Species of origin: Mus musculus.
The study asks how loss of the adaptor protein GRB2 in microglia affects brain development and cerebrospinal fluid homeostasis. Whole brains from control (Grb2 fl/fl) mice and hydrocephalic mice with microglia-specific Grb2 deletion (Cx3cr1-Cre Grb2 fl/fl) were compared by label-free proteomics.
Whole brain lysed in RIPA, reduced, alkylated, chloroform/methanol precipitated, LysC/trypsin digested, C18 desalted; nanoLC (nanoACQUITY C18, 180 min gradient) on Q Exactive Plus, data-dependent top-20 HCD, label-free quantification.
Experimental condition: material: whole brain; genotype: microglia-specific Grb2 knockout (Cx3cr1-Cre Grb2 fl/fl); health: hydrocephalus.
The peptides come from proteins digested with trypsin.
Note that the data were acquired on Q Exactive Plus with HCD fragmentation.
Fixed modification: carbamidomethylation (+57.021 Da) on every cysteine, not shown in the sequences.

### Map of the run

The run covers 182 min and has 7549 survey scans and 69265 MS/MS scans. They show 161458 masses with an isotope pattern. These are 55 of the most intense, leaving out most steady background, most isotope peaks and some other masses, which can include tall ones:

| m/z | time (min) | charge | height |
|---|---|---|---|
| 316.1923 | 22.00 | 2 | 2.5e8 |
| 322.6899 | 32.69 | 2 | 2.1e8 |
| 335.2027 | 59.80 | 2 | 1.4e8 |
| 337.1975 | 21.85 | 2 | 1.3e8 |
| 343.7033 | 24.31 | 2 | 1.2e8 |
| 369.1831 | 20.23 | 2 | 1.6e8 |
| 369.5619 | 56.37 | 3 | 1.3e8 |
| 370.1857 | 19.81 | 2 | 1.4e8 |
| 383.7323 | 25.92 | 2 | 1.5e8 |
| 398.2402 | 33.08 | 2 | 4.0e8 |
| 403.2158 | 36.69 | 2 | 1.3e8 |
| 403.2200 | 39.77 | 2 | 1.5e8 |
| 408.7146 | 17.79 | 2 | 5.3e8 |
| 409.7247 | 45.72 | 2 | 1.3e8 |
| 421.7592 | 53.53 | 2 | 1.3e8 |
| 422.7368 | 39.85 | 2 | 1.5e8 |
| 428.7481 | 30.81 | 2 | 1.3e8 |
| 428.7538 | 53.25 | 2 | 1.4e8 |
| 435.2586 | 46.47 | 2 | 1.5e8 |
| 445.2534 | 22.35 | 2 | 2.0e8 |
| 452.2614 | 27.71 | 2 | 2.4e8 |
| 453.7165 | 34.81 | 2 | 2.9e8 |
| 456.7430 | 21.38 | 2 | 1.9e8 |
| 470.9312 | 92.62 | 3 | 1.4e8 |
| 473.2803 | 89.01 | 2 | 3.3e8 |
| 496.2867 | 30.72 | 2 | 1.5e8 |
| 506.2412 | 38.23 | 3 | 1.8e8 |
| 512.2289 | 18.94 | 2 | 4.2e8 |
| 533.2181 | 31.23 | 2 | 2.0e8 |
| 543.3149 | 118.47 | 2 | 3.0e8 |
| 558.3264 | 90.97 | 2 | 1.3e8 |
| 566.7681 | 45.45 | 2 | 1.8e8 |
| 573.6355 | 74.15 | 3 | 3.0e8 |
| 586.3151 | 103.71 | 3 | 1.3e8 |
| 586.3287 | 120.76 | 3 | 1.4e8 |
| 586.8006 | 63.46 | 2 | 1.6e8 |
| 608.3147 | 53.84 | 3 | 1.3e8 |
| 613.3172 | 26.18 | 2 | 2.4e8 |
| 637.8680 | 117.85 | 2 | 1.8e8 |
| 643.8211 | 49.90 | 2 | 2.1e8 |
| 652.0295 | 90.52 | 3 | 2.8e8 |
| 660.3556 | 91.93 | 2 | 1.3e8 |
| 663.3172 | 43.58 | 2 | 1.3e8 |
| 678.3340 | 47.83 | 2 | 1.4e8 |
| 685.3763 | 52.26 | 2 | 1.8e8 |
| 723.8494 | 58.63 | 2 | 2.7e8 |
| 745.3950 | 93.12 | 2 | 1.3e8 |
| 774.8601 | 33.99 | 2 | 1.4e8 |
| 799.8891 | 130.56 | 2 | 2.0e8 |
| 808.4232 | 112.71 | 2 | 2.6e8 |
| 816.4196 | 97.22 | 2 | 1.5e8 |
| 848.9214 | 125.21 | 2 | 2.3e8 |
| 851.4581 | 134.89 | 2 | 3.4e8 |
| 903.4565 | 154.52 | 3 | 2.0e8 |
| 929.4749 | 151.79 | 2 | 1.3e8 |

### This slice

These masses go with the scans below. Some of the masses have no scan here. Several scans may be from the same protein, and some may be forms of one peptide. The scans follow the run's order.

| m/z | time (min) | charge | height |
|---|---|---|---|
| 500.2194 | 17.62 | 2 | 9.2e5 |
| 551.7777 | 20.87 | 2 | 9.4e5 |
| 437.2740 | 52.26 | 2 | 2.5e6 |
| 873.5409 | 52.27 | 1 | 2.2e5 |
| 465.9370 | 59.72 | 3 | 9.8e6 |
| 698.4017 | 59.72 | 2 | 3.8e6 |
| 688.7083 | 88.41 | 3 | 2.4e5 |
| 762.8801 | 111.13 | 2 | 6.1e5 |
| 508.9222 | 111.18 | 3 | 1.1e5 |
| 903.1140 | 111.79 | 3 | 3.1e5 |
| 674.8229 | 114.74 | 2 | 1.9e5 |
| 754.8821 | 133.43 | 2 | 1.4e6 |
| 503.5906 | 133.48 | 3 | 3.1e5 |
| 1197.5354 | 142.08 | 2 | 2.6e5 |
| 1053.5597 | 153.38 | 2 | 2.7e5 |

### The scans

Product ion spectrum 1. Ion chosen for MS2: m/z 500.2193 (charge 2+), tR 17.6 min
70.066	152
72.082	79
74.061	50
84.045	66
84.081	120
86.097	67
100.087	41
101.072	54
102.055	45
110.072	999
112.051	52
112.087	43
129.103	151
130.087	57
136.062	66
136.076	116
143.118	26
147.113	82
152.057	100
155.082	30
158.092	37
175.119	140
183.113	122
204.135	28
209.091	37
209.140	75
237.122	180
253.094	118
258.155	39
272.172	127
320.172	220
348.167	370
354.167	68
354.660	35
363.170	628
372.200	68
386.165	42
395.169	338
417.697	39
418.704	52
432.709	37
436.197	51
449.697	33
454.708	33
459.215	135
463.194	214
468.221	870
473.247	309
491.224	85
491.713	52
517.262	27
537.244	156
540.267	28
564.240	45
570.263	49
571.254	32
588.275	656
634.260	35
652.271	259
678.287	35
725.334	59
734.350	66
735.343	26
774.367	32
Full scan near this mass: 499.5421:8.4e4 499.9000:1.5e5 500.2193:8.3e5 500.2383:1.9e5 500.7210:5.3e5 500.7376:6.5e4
Identified fragments:
y1 175.119
y3 436.197
y4 537.244
y5 652.271
y6++ 395.169
b3 348.167
b4 463.194
b5 564.240
b6 678.287
y1-NH3 158.092
y2-CH4SO 258.155
y3-CH4SO 372.200
y4-CH4SO 473.247
y5-CH4SO 588.275
y5-H2O 634.260
y6-CH4SO 725.334
y6-CH4SO++ 363.170
y6-H2O++ 386.165
a1 84.045
a2 183.113
a3 320.172
p-CH4SO++ 468.221
Imm-V 72.082
Imm-T 74.061
Imm-Q 101.072
Imm-H 110.072
Imm-R-NH3 112.087
Proposed sequence: (pyro)-QVHDTNM(ox)R
Chance of being right: 0.99
Protein: Synaptic vesicle glycoprotein 2A (Sv2a, Q9JIS5) (or a close relative)

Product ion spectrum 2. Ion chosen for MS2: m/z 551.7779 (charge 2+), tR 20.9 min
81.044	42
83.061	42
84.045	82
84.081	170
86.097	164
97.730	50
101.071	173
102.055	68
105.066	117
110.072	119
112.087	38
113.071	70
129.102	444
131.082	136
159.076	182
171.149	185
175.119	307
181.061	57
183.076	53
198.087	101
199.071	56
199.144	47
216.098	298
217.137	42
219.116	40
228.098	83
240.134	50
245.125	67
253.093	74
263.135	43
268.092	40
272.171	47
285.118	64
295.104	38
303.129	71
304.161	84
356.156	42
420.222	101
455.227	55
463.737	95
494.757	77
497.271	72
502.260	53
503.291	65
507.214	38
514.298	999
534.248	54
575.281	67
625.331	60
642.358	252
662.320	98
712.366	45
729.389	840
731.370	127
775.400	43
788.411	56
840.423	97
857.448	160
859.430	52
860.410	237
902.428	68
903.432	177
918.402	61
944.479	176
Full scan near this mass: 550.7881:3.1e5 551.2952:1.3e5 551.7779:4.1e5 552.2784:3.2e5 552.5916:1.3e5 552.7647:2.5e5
Identified fragments:
y1 175.119
y2 304.161
y4 514.298
y5 642.358
y6 729.389
y7 857.448
y8 944.479
b2 159.076
y4-NH3 497.271
y5-NH3 625.331
y6-NH3 712.366
y7-NH3 840.423
y7-H2O++ 420.222
y8-H2O++ 463.737
b3-H2O 228.098
b4-H2O 356.156
a2 131.082
internal SQ-H2O 198.087
internal SQ 216.098
internal SSQ-H2O 285.118
internal SSQ 303.129
Imm-E-H2O 84.045
Imm-L/I 86.097
Imm-Q 101.071
Imm-E 102.055
Imm-R-NH3 112.087
Proposed sequence: ASSQSQPLER
Chance of being right: 0.99
Protein: Oxysterol-binding protein-related protein 2 (Osbpl2, Q8BX94)

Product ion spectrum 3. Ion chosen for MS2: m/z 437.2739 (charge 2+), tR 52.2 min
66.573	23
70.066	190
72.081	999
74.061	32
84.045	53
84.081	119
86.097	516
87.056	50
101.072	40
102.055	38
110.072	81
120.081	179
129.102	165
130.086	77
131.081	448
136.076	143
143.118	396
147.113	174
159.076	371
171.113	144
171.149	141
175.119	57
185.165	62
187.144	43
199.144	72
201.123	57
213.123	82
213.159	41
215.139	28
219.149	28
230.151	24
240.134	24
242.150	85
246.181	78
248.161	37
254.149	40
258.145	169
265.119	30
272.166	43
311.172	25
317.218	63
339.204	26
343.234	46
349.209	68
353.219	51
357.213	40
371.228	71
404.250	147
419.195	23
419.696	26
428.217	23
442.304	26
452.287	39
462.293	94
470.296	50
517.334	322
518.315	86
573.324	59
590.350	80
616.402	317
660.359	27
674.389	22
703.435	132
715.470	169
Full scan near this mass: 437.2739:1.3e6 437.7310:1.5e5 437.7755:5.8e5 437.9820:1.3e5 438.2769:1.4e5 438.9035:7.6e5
Identified fragments:
y1 147.113
y2 246.181
y3 317.218
y4 404.250
y5 517.334
y6 616.402
y7 715.470
b2 159.076
b3 258.145
b4 357.213
b5 470.296
y1-H2O 129.102
y1-NH3 130.086
b3-H2O 240.134
b4-H2O 339.204
b5-H2O 452.287
a2 131.081
a3 230.151
a5 442.304
internal AV-CO 143.118
internal AV 171.113
internal VV-CO 171.149
internal VL-CO 185.165
internal VV 199.144
internal LS 201.123
internal VL 213.159
internal VLSA 371.228
Imm-V 72.081
Imm-K-NH3 84.081
Imm-L/I 86.097
Proposed sequence: SAVVLSAVK
Chance of being right: 0.99
Protein: AP-2 complex subunit beta (Ap2b1, Q9DBG3) (or a close relative)

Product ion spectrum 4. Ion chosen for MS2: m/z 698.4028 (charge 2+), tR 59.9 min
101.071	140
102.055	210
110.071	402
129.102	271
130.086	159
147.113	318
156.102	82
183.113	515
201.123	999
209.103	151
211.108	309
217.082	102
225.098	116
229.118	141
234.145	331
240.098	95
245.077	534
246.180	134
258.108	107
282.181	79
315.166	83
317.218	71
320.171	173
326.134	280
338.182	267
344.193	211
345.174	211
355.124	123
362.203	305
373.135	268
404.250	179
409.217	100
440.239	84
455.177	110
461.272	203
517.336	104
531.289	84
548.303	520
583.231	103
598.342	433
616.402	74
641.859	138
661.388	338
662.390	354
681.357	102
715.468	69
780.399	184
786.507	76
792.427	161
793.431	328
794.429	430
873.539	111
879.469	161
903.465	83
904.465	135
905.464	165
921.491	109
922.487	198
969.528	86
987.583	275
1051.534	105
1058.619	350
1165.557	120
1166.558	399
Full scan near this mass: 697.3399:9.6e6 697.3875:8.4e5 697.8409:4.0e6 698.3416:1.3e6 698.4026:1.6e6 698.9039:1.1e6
Relative to scan 3, this peptide measures about 522.26 Da heavier. Shared peaks include that scan's y1, y2, y3, y4, y5, y6 and y7. Moved by the same mass: that scan's b3 to 780.399 (b8 here), b4 to 879.469 (b9 here).
Identified fragments:
y1 147.113
y2 246.180
y3 317.218
y4 404.250
y5 517.336
y6 616.402
y7 715.468
y8 786.507
y9 873.539
y10 987.583
y11 1058.619
y12++ 598.342
y13++ 641.859
b2 201.123
b3 338.182
b4 409.217
b8 780.399
b9 879.469
b9++ 440.239
y1-H2O 129.102
y1-NH3 130.086
b2-H2O 183.113
b3-H2O 320.171
b11-H2O++ 531.289
Imm-H 110.071
Proposed sequence: LSHANSAVVLSAVK
Chance of being right: 0.99
Protein: AP-2 complex subunit beta (Ap2b1, Q9DBG3) (or a close relative)
Another precursor seems to contribute: EVDEQMLSVQSK (2+, m/z 696.84): b2 229.118, y2 234.145, y3 362.203, y4 461.272, y5 548.303, y6 661.388, y7 792.427

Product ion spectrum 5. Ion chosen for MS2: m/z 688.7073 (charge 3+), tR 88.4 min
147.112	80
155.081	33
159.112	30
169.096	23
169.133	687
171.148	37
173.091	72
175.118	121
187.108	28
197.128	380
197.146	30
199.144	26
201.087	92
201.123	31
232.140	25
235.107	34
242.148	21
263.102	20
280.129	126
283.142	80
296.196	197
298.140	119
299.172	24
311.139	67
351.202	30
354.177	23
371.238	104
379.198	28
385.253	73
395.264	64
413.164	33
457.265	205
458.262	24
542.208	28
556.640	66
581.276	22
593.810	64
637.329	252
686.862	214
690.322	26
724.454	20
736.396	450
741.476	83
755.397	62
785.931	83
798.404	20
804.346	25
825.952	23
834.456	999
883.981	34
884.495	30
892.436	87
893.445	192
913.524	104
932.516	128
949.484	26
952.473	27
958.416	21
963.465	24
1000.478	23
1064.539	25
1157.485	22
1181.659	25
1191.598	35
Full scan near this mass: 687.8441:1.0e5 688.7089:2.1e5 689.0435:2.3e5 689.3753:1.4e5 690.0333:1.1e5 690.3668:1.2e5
Identified fragments:
y1 175.118
y3 385.253
y6 741.476
y6++ 371.238
y8 913.524
y8++ 457.265
y11++ 593.810
y12++ 637.329
y13++ 686.862
y14++ 736.396
y15++ 785.931
y16++ 834.456
y17++ 883.981
y18++ 932.516
b2 201.087
b3 298.140
y6-NH3 724.454
y16-NH3++ 825.952
b3-H2O 280.129
b4-H2O 379.198
a2 173.091
internal VS-CO 159.112
internal AP 169.096
internal PV-CO 169.133
internal VV-CO 171.148
internal VS 187.108
internal PV 197.128
internal VV 199.144
internal TV 201.123
internal VPV 296.196
internal VPVV 395.264
Proposed sequence: EAPVPVVVSSADGDTVRPLR
Chance of being right: 0.99
Protein: Serine/threonine-protein kinase LMTK3 (Lmtk3, Q5XJV6)

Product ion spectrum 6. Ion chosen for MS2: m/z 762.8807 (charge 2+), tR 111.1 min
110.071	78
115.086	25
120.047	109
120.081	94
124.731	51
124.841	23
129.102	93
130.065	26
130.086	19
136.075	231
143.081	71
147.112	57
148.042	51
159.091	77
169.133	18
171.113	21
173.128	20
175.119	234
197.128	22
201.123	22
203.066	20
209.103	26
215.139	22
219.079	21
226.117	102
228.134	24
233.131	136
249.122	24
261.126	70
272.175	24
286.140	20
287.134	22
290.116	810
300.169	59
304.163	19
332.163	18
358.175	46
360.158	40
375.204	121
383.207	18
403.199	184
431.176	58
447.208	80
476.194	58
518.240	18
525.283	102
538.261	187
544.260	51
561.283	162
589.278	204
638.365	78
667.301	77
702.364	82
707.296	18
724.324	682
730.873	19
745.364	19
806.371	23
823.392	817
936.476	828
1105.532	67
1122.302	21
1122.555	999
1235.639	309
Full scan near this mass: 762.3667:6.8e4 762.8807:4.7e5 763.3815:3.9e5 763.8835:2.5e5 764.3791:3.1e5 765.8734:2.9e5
Identified fragments:
y1 175.119
y2 304.163
y4 538.261
y5 667.301
y6 724.324
y7 823.392
y8 936.476
y9 1122.555
y10 1235.639
b2 143.081
b3 290.116
b4 403.199
b5 589.278
b6 702.364
y2-NH3 287.134
y3-NH3 358.175
y6-NH3 707.296
y7-NH3 806.371
y9-NH3 1105.532
b3-CH4SO 226.117
b5-CH4SO 525.283
b6-CH4SO 638.365
a2 115.086
a4 375.204
a5 561.283
p-CH4SO++ 730.873
internal AM(ox) 219.079
internal M(ox)I-CO 233.131
internal M(ox)I 261.126
internal IW-CO 272.175
internal VGE 286.140
internal IW 300.169
internal AM(ox)I 332.163
internal M(ox)IW 447.208
internal AM(ox)IW 518.240
Imm-Y 136.075
Imm-W 159.091
Proposed sequence: AAM(ox)IWIVGEYAER
Chance of being right: 0.99
Protein: AP-2 complex subunit beta (Ap2b1, Q9DBG3) (or a close relative)

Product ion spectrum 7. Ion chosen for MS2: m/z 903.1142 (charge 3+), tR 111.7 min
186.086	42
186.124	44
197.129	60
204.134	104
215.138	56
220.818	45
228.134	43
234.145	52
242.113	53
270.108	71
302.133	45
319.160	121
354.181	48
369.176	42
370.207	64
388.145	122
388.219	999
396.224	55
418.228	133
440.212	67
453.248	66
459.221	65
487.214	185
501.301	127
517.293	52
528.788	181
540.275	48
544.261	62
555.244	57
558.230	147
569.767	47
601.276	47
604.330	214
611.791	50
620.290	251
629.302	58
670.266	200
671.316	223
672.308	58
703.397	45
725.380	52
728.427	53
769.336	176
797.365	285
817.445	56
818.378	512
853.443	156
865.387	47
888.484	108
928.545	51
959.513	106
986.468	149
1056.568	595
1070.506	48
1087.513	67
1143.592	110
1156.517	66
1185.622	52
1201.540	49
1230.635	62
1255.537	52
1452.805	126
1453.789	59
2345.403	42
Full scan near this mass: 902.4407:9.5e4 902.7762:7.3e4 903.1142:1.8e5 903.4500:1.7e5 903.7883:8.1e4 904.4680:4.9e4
Identified fragments:
y2 234.145
y4 388.219
y5 501.301
y7 728.427
y9 928.545
y14 1452.805
b2 186.086
b4 388.145
b5 487.214
b13 1255.537
y4-H2O 370.207
a5 459.221
internal PGS 242.113
internal PGD 270.108
internal SDV 302.133
internal DVPG 369.176
internal PVAQ 396.224
internal PGDVA 440.212
Proposed sequence: ANSDVPGDVADDVPVAQETVQVIPGSK
Chance of being right: 0.90
Protein: Oxysterol-binding protein-related protein 2 (Osbpl2, Q8BX94)

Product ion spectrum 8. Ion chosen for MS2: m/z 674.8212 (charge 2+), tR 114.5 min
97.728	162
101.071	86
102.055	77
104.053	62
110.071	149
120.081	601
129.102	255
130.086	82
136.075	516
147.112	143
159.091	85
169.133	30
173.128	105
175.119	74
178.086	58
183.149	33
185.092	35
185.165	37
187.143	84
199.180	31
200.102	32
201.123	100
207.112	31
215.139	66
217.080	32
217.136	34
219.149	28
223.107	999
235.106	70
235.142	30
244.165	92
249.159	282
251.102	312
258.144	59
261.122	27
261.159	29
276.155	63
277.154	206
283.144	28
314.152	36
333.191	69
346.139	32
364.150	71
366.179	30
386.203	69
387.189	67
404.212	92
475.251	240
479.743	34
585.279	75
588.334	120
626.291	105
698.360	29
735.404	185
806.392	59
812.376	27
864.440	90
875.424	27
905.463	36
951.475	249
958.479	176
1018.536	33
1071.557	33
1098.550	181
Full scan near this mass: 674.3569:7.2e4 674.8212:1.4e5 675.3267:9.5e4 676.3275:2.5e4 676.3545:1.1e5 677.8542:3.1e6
Identified fragments:
y1 147.112
y2 276.155
y3 404.212
y4 475.251
y5 588.334
y6 735.404
y7 864.440
y8 951.475
y9 1098.550
b2 251.102
y1-H2O 129.102
y1-NH3 130.086
y2-H2O 258.144
y3-H2O 386.203
y3-NH3 387.189
a2 223.107
internal AQ 200.102
internal FS-CO 207.112
internal SE 217.080
internal FS 235.106
internal FL 261.159
internal FSE-H2O 346.139
internal FSE 364.150
Imm-Q 101.071
Imm-E 102.055
Imm-F 120.081
Imm-Y 136.075
Proposed sequence: SYFSEFLAQEK
Chance of being right: 0.99
Protein: Synaptic vesicle glycoprotein 2A (Sv2a, Q9JIS5)

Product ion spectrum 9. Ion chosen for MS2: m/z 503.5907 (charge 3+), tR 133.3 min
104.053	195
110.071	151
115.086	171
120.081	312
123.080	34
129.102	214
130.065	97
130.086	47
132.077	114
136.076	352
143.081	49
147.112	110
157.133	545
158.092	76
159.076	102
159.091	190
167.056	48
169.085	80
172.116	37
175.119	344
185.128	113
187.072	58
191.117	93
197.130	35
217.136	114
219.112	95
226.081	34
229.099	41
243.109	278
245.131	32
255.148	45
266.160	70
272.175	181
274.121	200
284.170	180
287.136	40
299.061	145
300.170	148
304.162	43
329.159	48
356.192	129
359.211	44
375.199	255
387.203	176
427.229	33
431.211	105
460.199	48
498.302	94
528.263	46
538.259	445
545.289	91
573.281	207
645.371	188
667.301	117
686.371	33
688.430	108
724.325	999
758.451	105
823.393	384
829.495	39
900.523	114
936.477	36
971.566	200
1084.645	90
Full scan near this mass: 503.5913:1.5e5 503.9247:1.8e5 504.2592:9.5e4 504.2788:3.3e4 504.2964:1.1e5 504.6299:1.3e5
Relative to scan 6, this peptide measures about 16.00 Da lighter. Shared peaks include scan 6's b2, y1, y2, y4, y5, y6, y7 and y8. Moved by the same mass: that scan's b3 to 274.121, b4 to 387.203, b5 to 573.281, b6 to 686.371.
Identified fragments:
y1 175.119
y2 304.162
y3 375.199
y4 538.259
y5 667.301
y6 724.325
y7 823.393
y8 936.477
b2 143.081
b3 274.121
b4 387.203
b5 573.281
b6 686.371
y1-NH3 158.092
y2-NH3 287.136
a2 115.086
a4 359.211
a5 545.289
internal GE-CO 159.076
internal GE 187.072
internal MI-CO 217.136
internal MI 245.131
internal IW-CO 272.175
internal IW 300.170
internal MIW 431.211
Imm-M 104.053
Imm-Y 136.076
Imm-W 159.091
Proposed sequence: AAMIWIVGEYAER
Chance of being right: 0.99
Protein: AP-2 complex subunit beta (Ap2b1, Q9DBG3) (or a close relative)
Another precursor seems to contribute: AINQIAAALFTIHK (3+, m/z 504.30): y1 147.112, b2 185.128, y2 284.170, b4 427.229, y4 498.302, y5 645.371, y6 758.451, y7 829.495, y8 900.523, y9 971.566, y10 1084.645

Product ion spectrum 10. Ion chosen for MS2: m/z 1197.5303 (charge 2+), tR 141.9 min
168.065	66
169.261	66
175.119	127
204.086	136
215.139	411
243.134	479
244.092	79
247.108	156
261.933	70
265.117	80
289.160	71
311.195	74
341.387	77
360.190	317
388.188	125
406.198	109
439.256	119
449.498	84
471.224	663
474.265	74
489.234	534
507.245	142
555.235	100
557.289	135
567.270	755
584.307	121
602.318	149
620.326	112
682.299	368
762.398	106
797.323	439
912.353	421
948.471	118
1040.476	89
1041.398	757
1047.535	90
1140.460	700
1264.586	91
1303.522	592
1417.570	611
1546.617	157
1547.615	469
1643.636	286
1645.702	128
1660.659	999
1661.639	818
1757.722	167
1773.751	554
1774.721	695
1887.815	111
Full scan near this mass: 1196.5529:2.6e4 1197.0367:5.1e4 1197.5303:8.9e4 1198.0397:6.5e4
Identified fragments:
y1 175.119
y4 567.270
y5 682.299
y6 797.323
y7 912.353
y8 1041.398
y9 1140.460
y10 1303.522
y11 1417.570
y12 1546.617
y13 1661.639
y14 1774.721
y15 1887.815
b2 243.134
b3 406.198
b4 507.245
b5 620.326
y13-H2O 1643.636
b3-H2O 388.188
b4-H2O 489.234
b5-H2O 602.318
a2 215.139
internal EN 244.092
internal YT-H2O 247.108
internal YT 265.117
Proposed sequence: ELYTLLN(deam)ENYVEDDDNMFR
Chance of being right: 0.50
Close rivals: ELYTLLNENYVEDDDNMFR with an M+1 precursor, 0.40
Protein: Glycylpeptide N-tetradecanoyltransferase 1 (Nmt1, O70310) (or a close relative)

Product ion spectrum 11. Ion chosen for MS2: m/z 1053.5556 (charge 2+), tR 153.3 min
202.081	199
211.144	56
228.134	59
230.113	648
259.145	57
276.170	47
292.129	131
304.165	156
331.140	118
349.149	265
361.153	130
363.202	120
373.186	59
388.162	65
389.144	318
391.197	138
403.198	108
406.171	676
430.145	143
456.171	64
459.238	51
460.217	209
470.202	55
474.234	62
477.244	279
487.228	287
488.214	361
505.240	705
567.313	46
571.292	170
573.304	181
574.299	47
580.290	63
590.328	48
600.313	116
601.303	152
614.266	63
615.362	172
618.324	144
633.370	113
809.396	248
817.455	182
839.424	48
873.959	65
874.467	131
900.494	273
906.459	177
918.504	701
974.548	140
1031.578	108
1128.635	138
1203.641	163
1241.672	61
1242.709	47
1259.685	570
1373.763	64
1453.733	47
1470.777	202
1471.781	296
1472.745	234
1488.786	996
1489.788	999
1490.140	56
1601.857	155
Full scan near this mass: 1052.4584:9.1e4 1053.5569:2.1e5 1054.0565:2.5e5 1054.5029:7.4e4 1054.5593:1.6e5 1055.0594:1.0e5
Identified fragments:
y2 230.113
y3 361.153
y4 474.234
y5 571.292
y7 809.396
y14 1488.786
y15 1601.857
b2 202.081
b3 349.149
b4 406.171
b5 505.240
b6 618.324
y14-H2O 1470.777
b3-H2O 331.140
b4-H2O 388.162
b4-NH3 389.144
b5-H2O 487.228
b5-NH3 488.214
b6-H2O 600.313
b6-NH3 601.303
a5 477.244
a6 590.328
internal IP 211.144
internal SFG 292.129
internal FGV 304.165
internal SFGV 391.197
internal PSTPLA 567.313
internal PLAIHT 633.370
y14-H2O M+1 1471.781
y14 M+1 1489.788
Proposed sequence: NSFGVIPSTPLAIHTPLMPN
Chance of being right: 0.99
Protein: AP-2 complex subunit beta (Ap2b1, Q9DBG3)

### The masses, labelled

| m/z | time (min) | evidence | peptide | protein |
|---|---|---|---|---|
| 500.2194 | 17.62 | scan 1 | (pyro)-QVHDTNM(ox)R | Sv2a (or a close relative) |
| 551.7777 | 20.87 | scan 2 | ASSQSQPLER | Osbpl2 |
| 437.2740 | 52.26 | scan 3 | SAVVLSAVK | Ap2b1 (or a close relative) |
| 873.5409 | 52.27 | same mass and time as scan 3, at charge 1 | SAVVLSAVK | Ap2b1 (or a close relative) |
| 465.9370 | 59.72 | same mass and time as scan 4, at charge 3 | LSHANSAVVLSAVK | Ap2b1 (or a close relative) |
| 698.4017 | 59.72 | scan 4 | LSHANSAVVLSAVK | Ap2b1 (or a close relative) |
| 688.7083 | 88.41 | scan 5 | EAPVPVVVSSADGDTVRPLR | Lmtk3 |
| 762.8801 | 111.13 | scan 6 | AAM(ox)IWIVGEYAER | Ap2b1 (or a close relative) |
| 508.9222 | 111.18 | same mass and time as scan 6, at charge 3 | AAM(ox)IWIVGEYAER | Ap2b1 (or a close relative) |
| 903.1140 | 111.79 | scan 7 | ANSDVPGDVADDVPVAQETVQVIPGSK | Osbpl2 |
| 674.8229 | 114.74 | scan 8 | SYFSEFLAQEK | Sv2a |
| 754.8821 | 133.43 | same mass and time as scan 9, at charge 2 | AAMIWIVGEYAER | Ap2b1 (or a close relative) |
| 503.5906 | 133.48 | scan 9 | AAMIWIVGEYAER | Ap2b1 (or a close relative) |
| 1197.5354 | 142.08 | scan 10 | ELYTLLN(deam)ENYVEDDDNMFR (uncertain) | Nmt1 (or a close relative) |
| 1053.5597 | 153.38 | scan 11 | NSFGVIPSTPLAIHTPLMPN | Ap2b1 |

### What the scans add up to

- Scans 1 and 8: 2 peptides of Synaptic vesicle glycoprotein 2A (Sv2a, Q9JIS5). These scans cover residues 278-288 and 376-383 of its 742 residues. 1 of the peptides could also come from a close relative.
- Scans 2 and 7: 2 peptides of Oxysterol-binding protein-related protein 2 (Osbpl2, Q8BX94). These scans cover residues 120-129 and 339-365 of its 484 residues.
- Scans 3, 4, 6, 9 and 11: 4 peptides of AP-2 complex subunit beta (Ap2b1, Q9DBG3). These scans cover residues 248-261, 446-458 and 760-779 of its 937 residues. 3 of the peptides could also come from a close relative.